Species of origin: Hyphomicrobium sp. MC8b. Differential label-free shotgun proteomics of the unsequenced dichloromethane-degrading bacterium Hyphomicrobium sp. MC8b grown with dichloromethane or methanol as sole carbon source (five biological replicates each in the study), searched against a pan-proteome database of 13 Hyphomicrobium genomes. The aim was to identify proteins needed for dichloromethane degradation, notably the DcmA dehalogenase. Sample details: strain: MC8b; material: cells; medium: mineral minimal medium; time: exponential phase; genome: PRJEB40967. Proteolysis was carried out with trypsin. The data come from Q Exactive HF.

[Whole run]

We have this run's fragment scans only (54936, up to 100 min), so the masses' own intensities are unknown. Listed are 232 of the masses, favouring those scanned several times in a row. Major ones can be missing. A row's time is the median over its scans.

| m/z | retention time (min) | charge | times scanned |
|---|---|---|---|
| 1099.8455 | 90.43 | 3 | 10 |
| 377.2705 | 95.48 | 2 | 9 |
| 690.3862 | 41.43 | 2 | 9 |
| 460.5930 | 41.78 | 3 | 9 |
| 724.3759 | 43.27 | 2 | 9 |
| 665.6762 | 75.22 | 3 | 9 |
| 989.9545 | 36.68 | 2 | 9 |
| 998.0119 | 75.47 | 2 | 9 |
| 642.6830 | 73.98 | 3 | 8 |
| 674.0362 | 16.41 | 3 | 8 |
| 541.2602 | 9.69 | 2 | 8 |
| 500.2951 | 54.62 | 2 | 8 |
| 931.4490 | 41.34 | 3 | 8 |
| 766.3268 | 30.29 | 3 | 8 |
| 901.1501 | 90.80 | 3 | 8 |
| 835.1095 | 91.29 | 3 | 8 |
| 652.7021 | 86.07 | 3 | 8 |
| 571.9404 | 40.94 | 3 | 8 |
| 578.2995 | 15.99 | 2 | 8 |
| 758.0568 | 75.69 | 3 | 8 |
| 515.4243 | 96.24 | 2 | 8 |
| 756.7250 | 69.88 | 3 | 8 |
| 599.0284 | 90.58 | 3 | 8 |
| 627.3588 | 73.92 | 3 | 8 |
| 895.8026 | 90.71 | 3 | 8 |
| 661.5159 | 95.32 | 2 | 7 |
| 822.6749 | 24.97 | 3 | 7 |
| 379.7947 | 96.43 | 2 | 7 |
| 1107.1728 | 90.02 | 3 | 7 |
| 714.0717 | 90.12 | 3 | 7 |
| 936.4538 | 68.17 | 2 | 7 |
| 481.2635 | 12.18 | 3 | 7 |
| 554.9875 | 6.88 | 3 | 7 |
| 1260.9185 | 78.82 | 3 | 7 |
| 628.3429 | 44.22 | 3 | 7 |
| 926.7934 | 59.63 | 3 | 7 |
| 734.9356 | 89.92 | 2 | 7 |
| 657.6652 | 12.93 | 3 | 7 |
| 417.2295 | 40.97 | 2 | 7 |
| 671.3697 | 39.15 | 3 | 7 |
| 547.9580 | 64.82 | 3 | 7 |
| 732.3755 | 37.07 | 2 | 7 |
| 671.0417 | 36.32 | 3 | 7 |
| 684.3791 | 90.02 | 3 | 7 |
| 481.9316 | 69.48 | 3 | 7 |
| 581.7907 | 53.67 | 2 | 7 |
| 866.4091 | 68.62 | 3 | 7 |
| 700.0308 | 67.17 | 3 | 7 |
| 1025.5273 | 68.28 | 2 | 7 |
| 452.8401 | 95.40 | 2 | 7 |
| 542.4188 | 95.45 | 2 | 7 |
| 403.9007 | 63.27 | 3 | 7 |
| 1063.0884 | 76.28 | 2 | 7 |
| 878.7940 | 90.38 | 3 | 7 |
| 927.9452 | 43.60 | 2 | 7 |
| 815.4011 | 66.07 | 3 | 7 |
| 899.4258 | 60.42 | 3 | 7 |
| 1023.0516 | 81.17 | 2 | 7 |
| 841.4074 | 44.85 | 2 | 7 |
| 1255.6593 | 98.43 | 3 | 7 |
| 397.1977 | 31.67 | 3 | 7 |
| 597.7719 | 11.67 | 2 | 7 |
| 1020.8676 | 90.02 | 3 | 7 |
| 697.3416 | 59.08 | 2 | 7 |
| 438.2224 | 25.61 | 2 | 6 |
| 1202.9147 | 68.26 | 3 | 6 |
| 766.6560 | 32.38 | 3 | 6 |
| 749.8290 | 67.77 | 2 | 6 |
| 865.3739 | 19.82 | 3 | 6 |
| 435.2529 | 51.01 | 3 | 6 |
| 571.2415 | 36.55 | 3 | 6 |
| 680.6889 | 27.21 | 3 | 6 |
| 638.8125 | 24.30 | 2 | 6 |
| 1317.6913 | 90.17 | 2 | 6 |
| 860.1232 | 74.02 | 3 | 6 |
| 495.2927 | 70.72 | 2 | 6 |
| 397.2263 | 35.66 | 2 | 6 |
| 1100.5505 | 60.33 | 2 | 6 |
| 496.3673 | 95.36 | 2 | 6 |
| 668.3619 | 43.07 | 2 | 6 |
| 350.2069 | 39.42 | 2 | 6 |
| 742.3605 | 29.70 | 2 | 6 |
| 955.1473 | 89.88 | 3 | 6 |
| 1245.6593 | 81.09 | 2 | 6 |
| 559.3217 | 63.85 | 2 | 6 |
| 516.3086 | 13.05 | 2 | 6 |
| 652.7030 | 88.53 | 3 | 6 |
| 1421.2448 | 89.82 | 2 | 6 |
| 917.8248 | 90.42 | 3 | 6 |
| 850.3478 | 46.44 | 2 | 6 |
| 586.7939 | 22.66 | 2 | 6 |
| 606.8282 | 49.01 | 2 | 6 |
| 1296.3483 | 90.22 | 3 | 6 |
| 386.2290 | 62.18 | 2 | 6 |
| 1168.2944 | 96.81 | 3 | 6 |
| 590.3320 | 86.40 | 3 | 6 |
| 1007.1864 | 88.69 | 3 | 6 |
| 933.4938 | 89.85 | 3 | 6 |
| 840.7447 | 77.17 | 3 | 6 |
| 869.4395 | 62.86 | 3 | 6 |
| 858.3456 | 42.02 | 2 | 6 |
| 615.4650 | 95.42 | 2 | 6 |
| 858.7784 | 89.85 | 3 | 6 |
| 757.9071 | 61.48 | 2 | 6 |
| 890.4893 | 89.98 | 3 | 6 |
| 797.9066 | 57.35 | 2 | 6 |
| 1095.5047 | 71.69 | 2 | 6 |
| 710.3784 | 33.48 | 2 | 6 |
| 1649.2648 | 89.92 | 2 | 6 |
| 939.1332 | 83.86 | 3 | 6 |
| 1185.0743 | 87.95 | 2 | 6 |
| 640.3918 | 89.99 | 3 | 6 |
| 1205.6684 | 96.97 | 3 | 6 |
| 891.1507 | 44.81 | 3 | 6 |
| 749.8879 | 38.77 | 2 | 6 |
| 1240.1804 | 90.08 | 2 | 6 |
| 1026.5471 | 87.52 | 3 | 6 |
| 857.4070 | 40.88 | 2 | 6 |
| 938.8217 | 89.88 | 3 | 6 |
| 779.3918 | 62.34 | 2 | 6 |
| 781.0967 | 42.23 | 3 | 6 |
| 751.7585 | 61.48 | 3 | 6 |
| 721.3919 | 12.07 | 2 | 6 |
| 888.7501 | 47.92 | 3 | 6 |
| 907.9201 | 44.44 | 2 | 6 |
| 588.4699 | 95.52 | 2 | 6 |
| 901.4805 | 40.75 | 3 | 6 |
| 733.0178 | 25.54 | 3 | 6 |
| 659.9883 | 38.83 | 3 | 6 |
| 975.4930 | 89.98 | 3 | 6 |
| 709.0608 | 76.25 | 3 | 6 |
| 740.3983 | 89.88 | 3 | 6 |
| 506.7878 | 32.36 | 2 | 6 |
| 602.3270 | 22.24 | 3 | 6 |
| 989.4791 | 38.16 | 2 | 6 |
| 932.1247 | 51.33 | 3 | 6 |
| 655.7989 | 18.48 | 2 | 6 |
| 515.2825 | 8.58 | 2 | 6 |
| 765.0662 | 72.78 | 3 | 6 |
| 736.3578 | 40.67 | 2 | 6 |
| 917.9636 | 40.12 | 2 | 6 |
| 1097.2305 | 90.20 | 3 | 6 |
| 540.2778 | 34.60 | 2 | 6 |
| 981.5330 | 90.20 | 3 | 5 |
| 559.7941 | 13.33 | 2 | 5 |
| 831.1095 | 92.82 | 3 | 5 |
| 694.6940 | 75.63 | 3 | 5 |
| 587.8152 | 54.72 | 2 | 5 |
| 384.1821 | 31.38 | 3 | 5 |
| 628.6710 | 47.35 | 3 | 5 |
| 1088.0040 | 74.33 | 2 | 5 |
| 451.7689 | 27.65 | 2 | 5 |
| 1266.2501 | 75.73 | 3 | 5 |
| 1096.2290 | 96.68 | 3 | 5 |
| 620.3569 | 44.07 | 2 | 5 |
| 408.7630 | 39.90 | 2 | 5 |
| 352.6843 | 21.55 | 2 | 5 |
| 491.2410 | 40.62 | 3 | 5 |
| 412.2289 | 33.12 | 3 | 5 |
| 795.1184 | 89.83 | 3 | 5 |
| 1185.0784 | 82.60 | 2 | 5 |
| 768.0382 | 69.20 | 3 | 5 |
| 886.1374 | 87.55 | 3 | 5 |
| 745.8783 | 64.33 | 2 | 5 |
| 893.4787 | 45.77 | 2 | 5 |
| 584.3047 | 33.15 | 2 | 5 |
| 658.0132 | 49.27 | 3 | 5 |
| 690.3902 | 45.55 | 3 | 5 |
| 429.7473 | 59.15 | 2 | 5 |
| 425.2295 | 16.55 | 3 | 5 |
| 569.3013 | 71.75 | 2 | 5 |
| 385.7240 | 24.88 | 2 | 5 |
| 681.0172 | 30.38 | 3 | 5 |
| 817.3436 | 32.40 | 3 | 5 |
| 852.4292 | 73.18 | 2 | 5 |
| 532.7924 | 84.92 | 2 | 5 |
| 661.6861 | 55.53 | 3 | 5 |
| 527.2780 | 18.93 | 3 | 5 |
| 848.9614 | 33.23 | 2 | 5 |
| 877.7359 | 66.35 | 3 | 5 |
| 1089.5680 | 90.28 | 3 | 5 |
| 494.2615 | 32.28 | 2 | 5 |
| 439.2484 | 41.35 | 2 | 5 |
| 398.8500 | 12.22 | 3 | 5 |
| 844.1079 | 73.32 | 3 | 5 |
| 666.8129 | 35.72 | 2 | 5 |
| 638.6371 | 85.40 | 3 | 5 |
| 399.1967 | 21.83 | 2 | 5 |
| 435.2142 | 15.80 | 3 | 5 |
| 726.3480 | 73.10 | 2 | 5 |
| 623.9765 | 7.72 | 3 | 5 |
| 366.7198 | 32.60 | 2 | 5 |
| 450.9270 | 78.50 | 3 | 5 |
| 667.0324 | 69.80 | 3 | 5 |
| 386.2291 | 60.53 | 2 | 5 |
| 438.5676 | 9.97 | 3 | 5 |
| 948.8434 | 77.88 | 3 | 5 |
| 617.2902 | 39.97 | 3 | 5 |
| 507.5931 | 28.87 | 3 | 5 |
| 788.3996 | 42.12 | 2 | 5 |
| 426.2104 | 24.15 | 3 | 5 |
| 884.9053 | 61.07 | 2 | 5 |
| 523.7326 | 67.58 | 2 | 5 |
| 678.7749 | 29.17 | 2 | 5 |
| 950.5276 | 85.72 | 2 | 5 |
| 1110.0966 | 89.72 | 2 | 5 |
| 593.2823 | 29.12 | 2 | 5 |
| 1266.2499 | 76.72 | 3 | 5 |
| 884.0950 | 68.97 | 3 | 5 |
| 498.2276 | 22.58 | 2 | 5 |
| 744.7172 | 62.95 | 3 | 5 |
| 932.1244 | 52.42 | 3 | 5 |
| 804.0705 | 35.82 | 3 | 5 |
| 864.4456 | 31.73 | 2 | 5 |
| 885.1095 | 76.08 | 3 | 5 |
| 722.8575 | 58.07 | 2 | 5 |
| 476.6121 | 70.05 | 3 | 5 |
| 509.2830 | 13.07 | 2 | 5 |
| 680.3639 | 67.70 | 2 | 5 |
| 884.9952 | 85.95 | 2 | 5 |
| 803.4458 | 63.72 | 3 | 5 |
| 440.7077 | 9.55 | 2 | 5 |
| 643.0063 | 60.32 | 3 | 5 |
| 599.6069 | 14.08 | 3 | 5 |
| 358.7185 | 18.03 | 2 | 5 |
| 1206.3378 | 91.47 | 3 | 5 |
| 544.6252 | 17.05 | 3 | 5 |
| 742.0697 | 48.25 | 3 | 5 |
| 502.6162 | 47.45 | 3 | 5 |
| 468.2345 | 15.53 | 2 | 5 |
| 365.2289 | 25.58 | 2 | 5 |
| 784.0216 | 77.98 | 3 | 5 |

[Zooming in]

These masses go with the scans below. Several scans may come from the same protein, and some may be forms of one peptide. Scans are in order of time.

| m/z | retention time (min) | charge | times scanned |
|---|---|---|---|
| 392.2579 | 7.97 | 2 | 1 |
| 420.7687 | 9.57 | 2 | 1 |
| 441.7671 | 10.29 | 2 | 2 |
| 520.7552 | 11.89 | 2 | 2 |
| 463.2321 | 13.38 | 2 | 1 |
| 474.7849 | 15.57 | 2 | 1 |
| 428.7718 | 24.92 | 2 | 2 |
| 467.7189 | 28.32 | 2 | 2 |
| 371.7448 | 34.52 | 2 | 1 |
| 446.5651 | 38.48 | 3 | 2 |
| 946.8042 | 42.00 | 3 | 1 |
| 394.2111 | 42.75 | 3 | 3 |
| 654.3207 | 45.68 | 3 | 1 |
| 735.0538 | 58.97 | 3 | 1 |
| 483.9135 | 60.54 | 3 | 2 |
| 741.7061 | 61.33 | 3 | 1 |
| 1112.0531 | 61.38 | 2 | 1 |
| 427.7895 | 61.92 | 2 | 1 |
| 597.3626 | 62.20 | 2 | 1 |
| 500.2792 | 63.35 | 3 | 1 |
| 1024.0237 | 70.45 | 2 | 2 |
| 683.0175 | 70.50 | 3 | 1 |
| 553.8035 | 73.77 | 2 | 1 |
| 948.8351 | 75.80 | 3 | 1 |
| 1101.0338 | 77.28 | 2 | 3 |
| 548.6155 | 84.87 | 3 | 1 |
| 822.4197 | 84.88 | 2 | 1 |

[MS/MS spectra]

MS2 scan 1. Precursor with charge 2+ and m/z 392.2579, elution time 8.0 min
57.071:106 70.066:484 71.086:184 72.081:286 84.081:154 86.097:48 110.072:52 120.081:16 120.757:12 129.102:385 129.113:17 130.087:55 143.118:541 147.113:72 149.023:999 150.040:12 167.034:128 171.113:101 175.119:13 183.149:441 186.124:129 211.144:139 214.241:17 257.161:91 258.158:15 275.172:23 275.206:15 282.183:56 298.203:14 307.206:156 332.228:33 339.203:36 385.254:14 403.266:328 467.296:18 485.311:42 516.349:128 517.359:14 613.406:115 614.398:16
Annotation: y1 (147.113), y2 (275.206), y3 (332.228), y4 (403.266), y5 (516.349), y6 (613.406), y6^2 (307.206), b2 (171.113), y1-H2O (129.102), y1-NH3 (130.087), y4-H2O (385.254), a2 (143.118), PI-CO internal (183.149), GK internal (186.124), PI internal (211.144), AGK internal (257.161), PIA internal (282.183), PIAG internal (339.203), PIAGK internal (467.296), imm P (70.066), imm V (72.081), imm K-NH3 (84.081), imm L/I (86.097)
What it could be:
#1 AVPIAGKK (0.95)

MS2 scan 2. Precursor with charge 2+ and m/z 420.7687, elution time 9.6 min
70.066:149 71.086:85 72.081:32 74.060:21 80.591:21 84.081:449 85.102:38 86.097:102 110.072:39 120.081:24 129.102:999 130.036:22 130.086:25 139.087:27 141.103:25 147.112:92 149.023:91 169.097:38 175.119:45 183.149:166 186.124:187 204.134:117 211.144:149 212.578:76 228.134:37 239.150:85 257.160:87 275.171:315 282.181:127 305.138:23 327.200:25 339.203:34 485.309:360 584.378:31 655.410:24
Annotation: y1 (147.112), y2 (204.134), y3 (275.171), y5 (485.309), y6 (584.378), y7 (655.410), b2 (186.124), b3 (257.160), y1-H2O (129.102), y1-NH3 (130.086), b2-NH3 (169.097), b3-H2O (239.150), b4-NH3 (339.203), PI-CO internal (183.149), PI internal (211.144), PIA internal (282.181), imm P (70.066), imm V (72.081), imm K-NH3 (84.081), imm L/I (86.097)
What it could be:
#1 GKAVPIAGK (0.99)

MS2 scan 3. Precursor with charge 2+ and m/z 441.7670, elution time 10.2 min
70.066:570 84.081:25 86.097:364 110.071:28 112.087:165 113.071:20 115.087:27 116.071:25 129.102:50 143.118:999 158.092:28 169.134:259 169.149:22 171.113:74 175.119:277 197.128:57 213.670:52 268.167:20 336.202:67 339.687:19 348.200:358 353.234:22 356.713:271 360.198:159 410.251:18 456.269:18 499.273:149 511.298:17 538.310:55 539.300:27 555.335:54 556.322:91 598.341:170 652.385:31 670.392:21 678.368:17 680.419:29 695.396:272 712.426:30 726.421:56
Annotation: y1 (175.119), y3 (360.198), y6 (712.426), y6^2 (356.713), b2 (171.113), b3 (268.167), y1-NH3 (158.092), y4-NH3 (499.273), y5-NH3 (598.341), y6-NH3 (695.396), y6-NH3^2 (348.200), a2 (143.118), PV-CO internal (169.134), PV internal (197.128), PVRG internal (410.251), PVRGQ internal (538.310), imm P (70.066), imm L/I (86.097), imm R-NH3 (112.087)
What it could be:
#1 GLPVRGQR (0.35)

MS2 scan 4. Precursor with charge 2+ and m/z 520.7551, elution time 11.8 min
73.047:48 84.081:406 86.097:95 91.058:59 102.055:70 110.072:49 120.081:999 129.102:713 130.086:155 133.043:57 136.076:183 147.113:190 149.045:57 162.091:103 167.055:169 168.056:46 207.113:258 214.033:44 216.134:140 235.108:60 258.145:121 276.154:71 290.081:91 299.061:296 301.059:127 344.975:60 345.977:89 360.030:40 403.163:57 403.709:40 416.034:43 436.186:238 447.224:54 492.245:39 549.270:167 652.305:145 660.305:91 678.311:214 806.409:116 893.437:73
Annotation: y1 (147.113), y2 (276.154), y3 (436.186), y4 (549.270), y5 (678.311), y6 (806.409), y6^2 (403.709), y7 (893.437), y7^2 (447.224), b2 (235.108), b4 (492.245), y1-H2O (129.102), y1-NH3 (130.086), y2-H2O (258.145), y5-H2O (660.305), a2 (207.113), SK internal (216.134), C[Carbamidomethyl]E internal (290.081), EIC[Carbamidomethyl] internal (403.163), imm K-NH3 (84.081), imm L/I (86.097), imm E (102.055), imm F (120.081), imm C(cam) (133.043)
What it could be:
#1 FSKEIC[Carbamidomethyl]EK (0.90)

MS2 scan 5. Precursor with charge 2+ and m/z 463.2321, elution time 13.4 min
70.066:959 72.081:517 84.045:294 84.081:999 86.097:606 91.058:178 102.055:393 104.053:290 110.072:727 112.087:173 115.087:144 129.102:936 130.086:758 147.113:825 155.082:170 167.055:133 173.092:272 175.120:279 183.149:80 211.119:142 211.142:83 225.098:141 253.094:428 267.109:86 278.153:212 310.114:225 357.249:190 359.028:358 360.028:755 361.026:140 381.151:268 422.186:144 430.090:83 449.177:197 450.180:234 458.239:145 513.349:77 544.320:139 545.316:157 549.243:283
Annotation: -
What it could be: no reliable match

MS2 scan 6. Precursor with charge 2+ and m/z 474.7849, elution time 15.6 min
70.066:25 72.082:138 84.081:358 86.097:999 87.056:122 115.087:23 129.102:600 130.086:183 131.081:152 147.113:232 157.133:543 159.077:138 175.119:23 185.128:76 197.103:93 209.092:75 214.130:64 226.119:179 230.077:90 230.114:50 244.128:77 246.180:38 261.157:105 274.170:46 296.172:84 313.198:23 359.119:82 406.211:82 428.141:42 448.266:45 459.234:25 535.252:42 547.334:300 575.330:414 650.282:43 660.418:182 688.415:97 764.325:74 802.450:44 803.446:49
Annotation: y1 (147.113), y2 (261.157), b2 (214.130), b3 (313.198), b5 (575.330), b6 (688.415), b7 (802.450), y1-H2O (129.102), y1-NH3 (130.086), y2-NH3 (244.128), b2-NH3 (197.103), b3-NH3 (296.172), b4-NH3 (459.234), a5 (547.334), a6 (660.418), imm V (72.082), imm K-NH3 (84.081), imm L/I (86.097), imm N (87.056)
What it could be:
#1 GRVYVINK (0.85)

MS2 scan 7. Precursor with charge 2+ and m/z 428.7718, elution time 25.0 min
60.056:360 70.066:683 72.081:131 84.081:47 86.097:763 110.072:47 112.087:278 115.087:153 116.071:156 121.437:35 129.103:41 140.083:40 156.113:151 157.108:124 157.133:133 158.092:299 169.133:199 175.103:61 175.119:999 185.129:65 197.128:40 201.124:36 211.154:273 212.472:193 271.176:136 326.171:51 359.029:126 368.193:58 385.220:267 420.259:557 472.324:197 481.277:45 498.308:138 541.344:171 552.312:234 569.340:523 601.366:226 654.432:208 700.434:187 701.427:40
Annotation: y1 (175.119), y4 (472.324), y5 (601.366), y6 (700.434), b3 (385.220), b4 (498.308), b5 (569.340), y1-H2O (157.108), y1-NH3 (158.092), y2-NH3 (271.176), b3-NH3 (368.193), b4-NH3 (481.277), b5-NH3 (552.312), a5 (541.344), precursor-NH3^2 (420.259), IA-CO internal (157.133), IA internal (185.129), imm V (72.081), imm L/I (86.097), imm R-NH3 (112.087)
What it could be:
#1 RVEIALR (0.99)

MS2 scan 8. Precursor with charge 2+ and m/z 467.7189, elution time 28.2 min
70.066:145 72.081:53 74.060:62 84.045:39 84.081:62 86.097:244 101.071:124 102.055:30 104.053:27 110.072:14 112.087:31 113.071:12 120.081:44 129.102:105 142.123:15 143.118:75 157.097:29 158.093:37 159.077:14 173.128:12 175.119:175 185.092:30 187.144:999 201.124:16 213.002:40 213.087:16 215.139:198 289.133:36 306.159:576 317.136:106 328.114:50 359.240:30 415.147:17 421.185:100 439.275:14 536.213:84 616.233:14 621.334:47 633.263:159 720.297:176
Annotation: y1 (175.119), y2 (306.159), y3 (421.185), y4 (536.213), y5 (633.263), y5^2 (317.136), y6 (720.297), b2 (215.139), y1-NH3 (158.093), y2-NH3 (289.133), y5-NH3 (616.233), a1 (74.060), a2 (187.144), SP-CO internal (157.097), LS-CO internal (173.128), SP internal (185.092), LS internal (201.124), PD internal (213.087), PDD internal (328.114), SPDD internal (415.147), imm P (70.066), imm L/I (86.097), imm M (104.053), imm R-NH3 (112.087)
What it could be:
#1 TLSPDDMR (0.99)

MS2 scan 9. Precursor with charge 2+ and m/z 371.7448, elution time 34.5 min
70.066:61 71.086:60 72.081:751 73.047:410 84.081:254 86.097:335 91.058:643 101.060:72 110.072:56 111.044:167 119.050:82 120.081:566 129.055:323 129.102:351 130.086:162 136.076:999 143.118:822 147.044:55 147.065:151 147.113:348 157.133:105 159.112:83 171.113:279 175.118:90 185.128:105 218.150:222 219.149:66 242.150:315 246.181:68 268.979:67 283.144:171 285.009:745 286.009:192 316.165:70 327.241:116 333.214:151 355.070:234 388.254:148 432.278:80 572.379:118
Annotation: y1 (147.113), y2 (218.150), y4 (388.254), y6 (572.379), b2 (171.113), b3 (242.150), y1-H2O (129.102), y1-NH3 (130.086), a2 (143.118), imm V (72.081), imm K-NH3 (84.081), imm L/I (86.097)
What it could be:
#1 AVALGLAK (0.98)

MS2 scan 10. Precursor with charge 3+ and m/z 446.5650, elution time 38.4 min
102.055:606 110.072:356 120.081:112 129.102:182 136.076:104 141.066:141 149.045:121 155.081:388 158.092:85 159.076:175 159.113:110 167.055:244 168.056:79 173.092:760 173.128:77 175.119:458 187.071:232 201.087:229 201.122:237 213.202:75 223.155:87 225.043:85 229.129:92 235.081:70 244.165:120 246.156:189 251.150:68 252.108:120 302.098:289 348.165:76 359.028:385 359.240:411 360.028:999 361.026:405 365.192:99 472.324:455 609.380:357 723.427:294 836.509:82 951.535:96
Annotation: y1 (175.119), y2 (246.156), y3 (359.240), y4 (472.324), y5 (609.380), y6 (723.427), y7 (836.509), y8 (951.535), b2 (201.087), y1-NH3 (158.092), y2-NH3 (229.129), a2 (173.092), EG-CO internal (159.076), EG internal (187.071), HI-CO internal (223.155), HI internal (251.150), NH internal (252.108), GED internal (302.098), LNH internal (365.192), imm E (102.055), imm H (110.072)
What it could be:
#1 AEGEDLNHIIAR (0.99)

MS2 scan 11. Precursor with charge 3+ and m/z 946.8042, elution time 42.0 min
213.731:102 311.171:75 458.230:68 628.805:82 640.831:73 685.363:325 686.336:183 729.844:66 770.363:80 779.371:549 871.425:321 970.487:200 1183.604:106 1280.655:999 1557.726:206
Annotation: -
What it could be: no confident match

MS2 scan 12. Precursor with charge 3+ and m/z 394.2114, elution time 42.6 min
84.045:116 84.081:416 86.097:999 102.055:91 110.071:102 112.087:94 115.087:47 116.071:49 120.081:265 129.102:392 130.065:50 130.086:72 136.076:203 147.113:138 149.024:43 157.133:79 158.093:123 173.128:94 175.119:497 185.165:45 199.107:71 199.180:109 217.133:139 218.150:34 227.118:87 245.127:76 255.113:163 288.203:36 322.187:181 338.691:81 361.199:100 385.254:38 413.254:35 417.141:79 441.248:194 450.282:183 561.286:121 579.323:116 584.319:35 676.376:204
Annotation: y1 (175.119), y2 (322.187), y3 (450.282), y4 (579.323), y5 (676.376), y5^2 (338.691), y1-NH3 (158.093), y3-NH3^2 (217.133), imm E-H2O (84.045), imm K-NH3 (84.081), imm L/I (86.097), imm E (102.055), imm R-NH3 (112.087), imm F (120.081), imm Y (136.076)
What it could be:
#1 MPYIPEKFR (0.98)

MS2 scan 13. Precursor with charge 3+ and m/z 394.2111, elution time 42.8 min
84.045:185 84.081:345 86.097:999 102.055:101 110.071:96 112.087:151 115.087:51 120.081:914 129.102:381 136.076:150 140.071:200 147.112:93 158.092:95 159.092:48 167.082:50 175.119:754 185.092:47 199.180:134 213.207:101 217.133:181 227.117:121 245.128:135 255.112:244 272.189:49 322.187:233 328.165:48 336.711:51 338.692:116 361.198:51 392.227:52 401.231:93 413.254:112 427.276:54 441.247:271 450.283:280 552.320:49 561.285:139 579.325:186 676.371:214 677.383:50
Same precursor as scan 12 and at about the same time. Recurring here: that scan's y1, y2, y3, y4, y5 and y5^2.
Annotation: y1 (175.119), y2 (322.187), y3 (450.283), y4 (579.325), y5 (676.371), y5^2 (338.692), y1-NH3 (158.092), y3-NH3^2 (217.133), imm E-H2O (84.045), imm K-NH3 (84.081), imm L/I (86.097), imm E (102.055), imm R-NH3 (112.087), imm F (120.081), imm Y (136.076)
What it could be:
#1 MPYIPEKFR (0.99)

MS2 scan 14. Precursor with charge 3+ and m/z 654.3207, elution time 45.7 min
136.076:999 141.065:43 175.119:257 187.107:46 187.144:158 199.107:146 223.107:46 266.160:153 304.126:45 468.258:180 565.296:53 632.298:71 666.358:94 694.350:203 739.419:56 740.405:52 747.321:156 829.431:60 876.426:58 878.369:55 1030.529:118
Annotation: -
What it could be: unknown

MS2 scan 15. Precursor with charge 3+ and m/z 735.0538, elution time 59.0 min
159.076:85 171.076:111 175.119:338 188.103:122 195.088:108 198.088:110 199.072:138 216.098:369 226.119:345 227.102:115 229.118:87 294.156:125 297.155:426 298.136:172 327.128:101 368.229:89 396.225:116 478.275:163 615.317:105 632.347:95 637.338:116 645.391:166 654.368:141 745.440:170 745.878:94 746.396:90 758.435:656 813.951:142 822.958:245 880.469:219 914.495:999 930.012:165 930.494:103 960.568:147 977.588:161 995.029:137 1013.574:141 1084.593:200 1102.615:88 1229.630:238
Annotation: y1 (175.119), y5 (654.368), y8 (977.588), y12^2 (645.391), y14^2 (758.435), y15^2 (822.958), y16^2 (880.469), y17^2 (930.012), b2 (216.098), y5-NH3 (637.338), y8-NH3 (960.568), y15-H2O^2 (813.951), b2-H2O (198.088), b2-NH3 (199.072), b3-H2O (327.128), a2 (188.103), EP internal (227.102), EV internal (229.118)
What it could be:
#1 NTEVDEPEAVAAPLLPPERR (0.90)

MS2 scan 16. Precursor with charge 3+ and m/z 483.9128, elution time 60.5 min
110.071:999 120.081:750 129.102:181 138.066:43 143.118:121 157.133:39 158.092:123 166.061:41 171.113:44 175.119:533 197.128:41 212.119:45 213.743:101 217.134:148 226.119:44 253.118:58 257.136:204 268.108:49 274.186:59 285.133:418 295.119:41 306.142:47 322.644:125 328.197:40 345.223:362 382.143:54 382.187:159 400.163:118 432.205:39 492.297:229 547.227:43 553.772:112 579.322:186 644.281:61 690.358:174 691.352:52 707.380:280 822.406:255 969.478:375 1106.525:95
Annotation: y1 (175.119), y2 (274.186), y3 (345.223), y5 (579.322), y6 (707.380), y7 (822.406), y8 (969.478), y9 (1106.525), y9^2 (553.772), b2 (197.128), y1-NH3 (158.092), y3-NH3 (328.197), y6-NH3 (690.358), AV-CO internal (143.118), AV internal (171.113), FH-CO internal (257.136), FH internal (285.133), SFA internal (306.142), PFH internal (382.187), HFD internal (400.163), FHFD internal (547.227), PFHFD internal (644.281), imm H (110.071), imm F (120.081)
What it could be:
#1 VPFHFDQSFAVR (0.99)

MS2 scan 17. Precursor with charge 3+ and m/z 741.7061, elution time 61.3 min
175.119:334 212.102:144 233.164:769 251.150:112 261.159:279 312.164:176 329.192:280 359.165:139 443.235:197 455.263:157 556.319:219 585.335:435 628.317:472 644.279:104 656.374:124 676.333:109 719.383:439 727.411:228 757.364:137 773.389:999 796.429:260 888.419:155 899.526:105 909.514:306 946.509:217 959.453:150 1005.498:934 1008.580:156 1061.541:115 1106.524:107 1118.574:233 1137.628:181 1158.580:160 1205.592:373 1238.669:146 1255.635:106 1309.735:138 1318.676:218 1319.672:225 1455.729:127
Annotation: y1 (175.119), y3 (329.192), y4 (443.235), y5 (556.319), y6 (719.383), y8 (946.509), y9 (1061.541), y11 (1205.592), y12 (1318.676), y13 (1455.729), b2 (261.159), y3-NH3 (312.164), a2 (233.164), y12 13C (1319.672)
What it could be:
#1 FLAGESYHLSGDNIYLNPGR (0.90)

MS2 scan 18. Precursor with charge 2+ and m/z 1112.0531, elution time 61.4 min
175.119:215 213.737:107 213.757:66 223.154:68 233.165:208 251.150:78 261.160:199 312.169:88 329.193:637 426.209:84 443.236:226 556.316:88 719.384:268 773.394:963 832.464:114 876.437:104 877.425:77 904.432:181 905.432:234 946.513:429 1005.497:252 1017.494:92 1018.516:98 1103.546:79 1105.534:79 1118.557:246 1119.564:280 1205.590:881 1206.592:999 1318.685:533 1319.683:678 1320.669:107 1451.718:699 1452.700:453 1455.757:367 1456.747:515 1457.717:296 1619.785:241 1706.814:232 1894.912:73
The same neutral mass as scan 17, at another charge and at about the same time. The peaks in common include scan 17's y3, y4, y5, y6, y8, y11, y12 and y13.
Annotation: y1 (175.119), y3 (329.193), y4 (443.236), y5 (556.316), y6 (719.384), y7 (832.464), y8 (946.513), y10 (1118.557), y11 (1205.590), y12 (1318.685), y13 (1455.757), b2 (261.160), b8 (905.432), b9 (1018.516), b10 (1105.534), b17 (1894.912), y3-NH3 (312.169), y4-NH3 (426.209), a2 (233.165), a8 (877.425), precursor-NH3^2 (1103.546), HL-CO internal (223.154), HL internal (251.150), y10 13C (1119.564), y11 13C (1206.592), y12 13C (1319.683)
What it could be:
#1 FLAGESYHLSGDNIYLNPGR (0.90)

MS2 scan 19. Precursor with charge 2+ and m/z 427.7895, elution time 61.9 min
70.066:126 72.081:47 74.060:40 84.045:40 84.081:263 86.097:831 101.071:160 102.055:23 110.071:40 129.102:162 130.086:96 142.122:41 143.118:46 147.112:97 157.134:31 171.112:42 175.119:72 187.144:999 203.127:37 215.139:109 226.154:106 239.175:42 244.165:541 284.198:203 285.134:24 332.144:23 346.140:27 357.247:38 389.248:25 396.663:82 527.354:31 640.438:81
Annotation: y1 (147.112), y2 (244.165), y3 (357.247), y5 (527.354), y6 (640.438), b2 (215.139), y1-H2O (129.102), y1-NH3 (130.086), y2-H2O (226.154), a1 (74.060), a2 (187.144), IG-CO internal (143.118), IG internal (171.112), IIG internal (284.198), imm P (70.066), imm K-NH3 (84.081), imm L/I (86.097)
What it could be:
#1 TIIGLLPK (0.99)

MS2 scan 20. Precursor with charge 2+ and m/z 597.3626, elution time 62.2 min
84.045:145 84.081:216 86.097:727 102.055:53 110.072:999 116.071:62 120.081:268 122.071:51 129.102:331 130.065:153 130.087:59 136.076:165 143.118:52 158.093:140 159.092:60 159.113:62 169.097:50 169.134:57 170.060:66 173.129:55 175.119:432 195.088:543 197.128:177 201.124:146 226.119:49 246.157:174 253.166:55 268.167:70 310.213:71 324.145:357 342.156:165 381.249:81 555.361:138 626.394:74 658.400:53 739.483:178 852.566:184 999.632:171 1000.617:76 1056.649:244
Annotation: y1 (175.119), y2 (246.157), y5 (555.361), y6 (626.394), y7 (739.483), y8 (852.566), y9 (999.632), y10 (1056.649), b2 (195.088), b3 (342.156), y1-NH3 (158.093), b3-H2O (324.145), AP internal (169.097), PV-CO internal (169.134), PV internal (197.128), APV internal (268.167), PVL internal (310.213), LAPV internal (381.249), imm L/I (86.097), imm H (110.072), imm F (120.081)
What it could be:
#1 HGFLLAPVLAR (0.99)

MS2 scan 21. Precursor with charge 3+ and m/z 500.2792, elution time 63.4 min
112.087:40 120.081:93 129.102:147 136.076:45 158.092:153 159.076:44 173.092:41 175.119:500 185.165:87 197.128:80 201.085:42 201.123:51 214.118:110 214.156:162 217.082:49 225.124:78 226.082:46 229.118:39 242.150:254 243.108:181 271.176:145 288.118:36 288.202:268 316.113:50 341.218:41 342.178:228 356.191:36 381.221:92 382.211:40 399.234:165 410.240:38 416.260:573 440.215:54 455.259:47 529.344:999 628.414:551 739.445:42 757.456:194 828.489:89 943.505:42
Annotation: y1 (175.119), y2 (288.202), y3 (416.260), y4 (529.344), y5 (628.414), y6 (757.456), y7 (828.489), b2 (214.118), b3 (342.178), b4 (455.259), y1-NH3 (158.092), y2-NH3 (271.176), y3-NH3 (399.234), y6-H2O (739.445), AE-CO internal (173.092), AE internal (201.085), EV-CO internal (201.123), QL-CO internal (214.156), TD internal (217.082), EV internal (229.118), QL internal (242.150), NQ internal (243.108), TDA internal (288.118), DAE internal (316.113), VLQ internal (341.218), NQL internal (356.191), imm R-NH3 (112.087)
What it could be:
#1 VNQLTDAEVLQIR (0.99)

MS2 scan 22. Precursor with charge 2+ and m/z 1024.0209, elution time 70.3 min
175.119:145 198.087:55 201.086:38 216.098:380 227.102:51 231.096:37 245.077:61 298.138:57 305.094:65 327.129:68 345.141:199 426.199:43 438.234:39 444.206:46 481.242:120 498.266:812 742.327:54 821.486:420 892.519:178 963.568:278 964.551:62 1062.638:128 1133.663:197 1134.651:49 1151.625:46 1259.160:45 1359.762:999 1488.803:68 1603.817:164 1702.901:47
Relative to scan 15, the neutral mass is about 156.11 Da lighter. Shared peaks include scan 15's b2 and y1. Shifted by that mass: scan 15's y5 to 498.266 (y4 here), y8 to 821.486 (y7 here).
Annotation: y1 (175.119), y4 (498.266), y7 (821.486), y8 (892.519), y9 (963.568), y10 (1062.638), y11 (1133.663), y13 (1359.762), y14 (1488.803), y15 (1603.817), y16 (1702.901), b2 (216.098), b3 (345.141), b4 (444.206), y4-NH3 (481.242), b2-H2O (198.087), b3-H2O (327.129), b4-H2O (426.199), EA internal (201.086), EP internal (227.102), TE internal (231.096), DE internal (245.077), PEA internal (298.138)
What it could be:
#1 NTEVDEPEAVAAPLLPPER (0.99)

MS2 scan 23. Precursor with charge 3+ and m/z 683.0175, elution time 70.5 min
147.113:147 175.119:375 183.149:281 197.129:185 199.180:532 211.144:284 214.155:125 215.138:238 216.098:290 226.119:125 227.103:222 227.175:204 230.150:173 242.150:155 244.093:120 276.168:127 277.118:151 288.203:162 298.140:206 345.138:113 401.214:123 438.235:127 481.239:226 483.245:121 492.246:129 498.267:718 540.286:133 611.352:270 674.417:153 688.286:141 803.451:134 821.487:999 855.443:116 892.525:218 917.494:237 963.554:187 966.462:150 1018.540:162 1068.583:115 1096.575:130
Same neutral mass as scan 22, at another charge and at about the same time. The peaks in common include that scan's b2, b3, y1, y4, y7, y8 and y9.
Annotation: y1 (175.119), y3 (401.214), y4 (498.267), y5 (611.352), y7 (821.487), y8 (892.525), y9 (963.554), b2 (216.098), b3 (345.138), y4-NH3 (481.239), PL-CO internal (183.149), LL-CO internal (199.180), PL internal (211.144), EP internal (227.103), LL internal (227.175), AVA internal (242.150), PEA internal (298.140)
What it could be:
#1 NTEVDEPEAVAAPLLPPER (0.99)

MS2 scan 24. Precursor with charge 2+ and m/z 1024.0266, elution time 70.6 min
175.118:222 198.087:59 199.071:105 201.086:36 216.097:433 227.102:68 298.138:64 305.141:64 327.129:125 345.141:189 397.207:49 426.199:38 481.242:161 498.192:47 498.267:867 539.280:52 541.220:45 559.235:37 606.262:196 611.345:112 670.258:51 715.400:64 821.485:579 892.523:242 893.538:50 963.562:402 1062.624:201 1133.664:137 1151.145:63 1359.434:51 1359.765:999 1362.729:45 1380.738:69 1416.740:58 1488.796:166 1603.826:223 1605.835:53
Same neutral mass as scan 23, at another charge and at about the same time. Recurring here: that scan's b2, b3, y1, y4, y5, y7, y8 and y9.
Annotation: y1 (175.118), y4 (498.267), y5 (611.345), y7 (821.485), y8 (892.523), y9 (963.562), y10 (1062.624), y11 (1133.664), y13 (1359.765), y14 (1488.796), y15 (1603.826), b2 (216.097), b3 (345.141), b5 (559.235), y4-NH3 (481.242), b2-H2O (198.087), b2-NH3 (199.071), b3-H2O (327.129), b4-H2O (426.199), b5-H2O (541.220), b6-H2O (670.258), EA internal (201.086), EP internal (227.102), PEA internal (298.138), PEAV internal (397.207), PEAVAA internal (539.280)
What it could be:
#1 NTEVDEPEAVAAPLLPPER (0.90)

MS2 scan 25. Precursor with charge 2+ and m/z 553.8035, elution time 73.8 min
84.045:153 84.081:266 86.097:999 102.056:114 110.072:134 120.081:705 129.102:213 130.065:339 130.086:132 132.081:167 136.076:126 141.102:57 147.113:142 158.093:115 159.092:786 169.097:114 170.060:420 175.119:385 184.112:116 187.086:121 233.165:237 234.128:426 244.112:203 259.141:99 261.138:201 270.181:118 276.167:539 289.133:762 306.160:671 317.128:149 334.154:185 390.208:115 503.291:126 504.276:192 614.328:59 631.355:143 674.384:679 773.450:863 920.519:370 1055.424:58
Annotation: y1 (175.119), y2 (276.167), y4 (504.276), y6 (674.384), y7 (773.450), y8 (920.519), b2 (334.154), y1-NH3 (158.093), y2-NH3 (259.141), a2 (306.160), VGL internal (270.181), imm E-H2O (84.045), imm L/I (86.097), imm E (102.056), imm F (120.081), imm W (159.092)
What it could be:
#1 WFVGLVETR (0.99)

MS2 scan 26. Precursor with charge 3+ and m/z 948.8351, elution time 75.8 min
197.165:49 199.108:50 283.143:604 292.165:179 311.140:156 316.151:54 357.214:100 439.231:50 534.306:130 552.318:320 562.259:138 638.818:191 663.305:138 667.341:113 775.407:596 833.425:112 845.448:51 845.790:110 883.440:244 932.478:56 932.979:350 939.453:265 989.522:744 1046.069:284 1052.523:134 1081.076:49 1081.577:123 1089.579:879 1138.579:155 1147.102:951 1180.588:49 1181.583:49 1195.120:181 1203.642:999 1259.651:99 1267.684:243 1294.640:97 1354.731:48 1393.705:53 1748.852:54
Annotation: -
What it could be: no reliable match

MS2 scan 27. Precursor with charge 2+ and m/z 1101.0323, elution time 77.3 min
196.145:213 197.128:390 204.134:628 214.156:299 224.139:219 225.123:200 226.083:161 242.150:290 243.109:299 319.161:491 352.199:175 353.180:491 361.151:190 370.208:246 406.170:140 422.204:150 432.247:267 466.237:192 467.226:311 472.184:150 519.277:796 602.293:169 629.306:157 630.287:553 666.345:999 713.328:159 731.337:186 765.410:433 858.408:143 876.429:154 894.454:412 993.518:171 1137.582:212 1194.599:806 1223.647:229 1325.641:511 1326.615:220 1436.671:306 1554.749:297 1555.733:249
Annotation: y2 (204.134), y3 (319.161), y4 (432.247), y5 (519.277), y6 (666.345), y7 (765.410), y8 (894.454), TQM internal (361.151), QNY internal (406.170)
What it could be:
#1 NLQNYTQMGGSLEVFSLDGK (0.85)

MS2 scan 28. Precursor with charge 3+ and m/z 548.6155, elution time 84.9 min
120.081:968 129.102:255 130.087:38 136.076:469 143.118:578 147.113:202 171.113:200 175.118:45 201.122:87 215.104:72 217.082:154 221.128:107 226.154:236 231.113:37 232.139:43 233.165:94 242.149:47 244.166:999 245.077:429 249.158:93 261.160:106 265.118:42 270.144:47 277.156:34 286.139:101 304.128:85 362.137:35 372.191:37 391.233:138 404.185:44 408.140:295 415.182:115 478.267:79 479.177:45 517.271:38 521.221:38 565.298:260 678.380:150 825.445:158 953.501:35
Annotation: y1 (147.113), y2 (244.166), y4 (478.267), y5 (565.298), y6 (678.380), y7 (825.445), y8 (953.501), b2 (171.113), b3 (286.139), b4 (415.182), y1-H2O (129.102), y1-NH3 (130.087), y2-H2O (226.154), a2 (143.118), LS internal (201.122), VD internal (215.104), DE-CO internal (217.082), FL-CO internal (233.165), LQ internal (242.149), DE internal (245.077), YL-CO internal (249.158), FL internal (261.160), YL internal (277.156), DEY internal (408.140), DEYL internal (521.221), imm F (120.081), imm Y (136.076)
What it could be:
#1 AVDEYLQFLSAYPK (0.99)

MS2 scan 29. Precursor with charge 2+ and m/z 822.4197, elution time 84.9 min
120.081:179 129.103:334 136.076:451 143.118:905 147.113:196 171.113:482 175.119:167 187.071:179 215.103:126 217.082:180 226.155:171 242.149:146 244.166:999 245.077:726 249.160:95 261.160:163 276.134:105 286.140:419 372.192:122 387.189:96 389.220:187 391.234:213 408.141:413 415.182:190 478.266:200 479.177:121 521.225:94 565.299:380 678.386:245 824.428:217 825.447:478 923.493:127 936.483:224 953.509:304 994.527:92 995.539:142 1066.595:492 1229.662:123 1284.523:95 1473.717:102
Same neutral mass as scan 28, at another charge and at about the same time. Recurring here: scan 28's b4, y1, y2, y4, y5, y6, y7 and y8.
Annotation: y1 (147.113), y2 (244.166), y4 (478.266), y5 (565.299), y6 (678.386), y7 (825.447), y8 (953.509), y9 (1066.595), y10 (1229.662), y12 (1473.717), b2 (171.113), b3 (286.140), b4 (415.182), y1-H2O (129.103), y2-H2O (226.155), y3-H2O (389.220), y8-NH3 (936.483), a2 (143.118), a4 (387.189), VD internal (215.103), DE-CO internal (217.082), LQ internal (242.149), DE internal (245.077), FL internal (261.160), QF internal (276.134), DEY internal (408.141), DEYL internal (521.225), imm F (120.081), imm Y (136.076)
What it could be:
#1 AVDEYLQFLSAYPK (0.99)

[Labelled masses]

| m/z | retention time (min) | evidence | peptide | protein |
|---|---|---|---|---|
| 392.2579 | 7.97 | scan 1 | AVPIAGKK | rpsM |
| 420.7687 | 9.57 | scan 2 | GKAVPIAGK | rpsM |
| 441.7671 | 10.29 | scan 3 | GLPVRGQR (only a guess) | rpsM, if the peptide is right |
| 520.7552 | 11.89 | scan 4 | FSKEIC[Carbamidomethyl]EK | rpsM (or a close relative) |
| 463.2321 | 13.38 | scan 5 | unassigned | - |
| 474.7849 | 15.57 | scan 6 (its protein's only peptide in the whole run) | GRVYVINK | rpmJ (rests on one peptide) |
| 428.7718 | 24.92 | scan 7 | RVEIALR | rpsM |
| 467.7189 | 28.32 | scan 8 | TLSPDDMR | rpoZ |
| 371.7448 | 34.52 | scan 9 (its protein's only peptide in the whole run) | AVALGLAK | Short-chain dehydrogenase/reductase SDR (N0BB62) (rests on one peptide) |
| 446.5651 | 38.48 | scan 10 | AEGEDLNHIIAR | - |
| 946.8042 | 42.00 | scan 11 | unassigned | - |
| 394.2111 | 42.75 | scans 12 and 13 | MPYIPEKFR | - |
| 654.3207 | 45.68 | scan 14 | unassigned | - |
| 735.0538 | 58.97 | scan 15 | NTEVDEPEAVAAPLLPPERR | rpoZ |
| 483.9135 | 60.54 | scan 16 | VPFHFDQSFAVR | - |
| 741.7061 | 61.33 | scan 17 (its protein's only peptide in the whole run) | FLAGESYHLSGDNIYLNPGR | lptD (rests on one peptide) |
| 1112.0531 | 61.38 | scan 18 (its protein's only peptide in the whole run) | FLAGESYHLSGDNIYLNPGR | lptD (rests on one peptide) |
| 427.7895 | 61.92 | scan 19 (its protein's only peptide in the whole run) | TIIGLLPK | Phospholipid/cholesterol/gamma-HCH transport system ATP-binding protein (A0A1I7NHP1) (rests on one peptide) |
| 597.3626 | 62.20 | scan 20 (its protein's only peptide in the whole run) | HGFLLAPVLAR | D-amino-acid oxidase (A0A1I7MWF1) (rests on one peptide) |
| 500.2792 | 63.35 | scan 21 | VNQLTDAEVLQIR | rpsM |
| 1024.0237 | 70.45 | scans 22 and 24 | NTEVDEPEAVAAPLLPPER | rpoZ |
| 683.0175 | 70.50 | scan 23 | NTEVDEPEAVAAPLLPPER | rpoZ |
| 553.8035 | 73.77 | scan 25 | WFVGLVETR | - |
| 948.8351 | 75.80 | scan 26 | unassigned | - |
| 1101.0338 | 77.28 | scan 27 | NLQNYTQMGGSLEVFSLDGK | - |
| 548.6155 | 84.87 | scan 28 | AVDEYLQFLSAYPK | - |
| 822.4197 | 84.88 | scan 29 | AVDEYLQFLSAYPK | - |

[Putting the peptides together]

- Scans 1, 2, 4, 7 and 21: 5 peptides of Small ribosomal subunit protein uS13 (rpsM, N0B7D9, Hyphomicrobium denitrificans). These scans cover residues 14-20, 29-36, 45-57 and 112-121 of its 125 residues. 1 of the peptides could also come from a close relative. Scan 3 may belong here too.
- Scans 8, 15, 22, 23 and 24: 3 peptides of DNA-directed RNA polymerase subunit omega (rpoZ, A0A1I7N1Q8, Hyphomicrobium facile). These scans cover residues 57-64 and 74-93 of its 154 residues.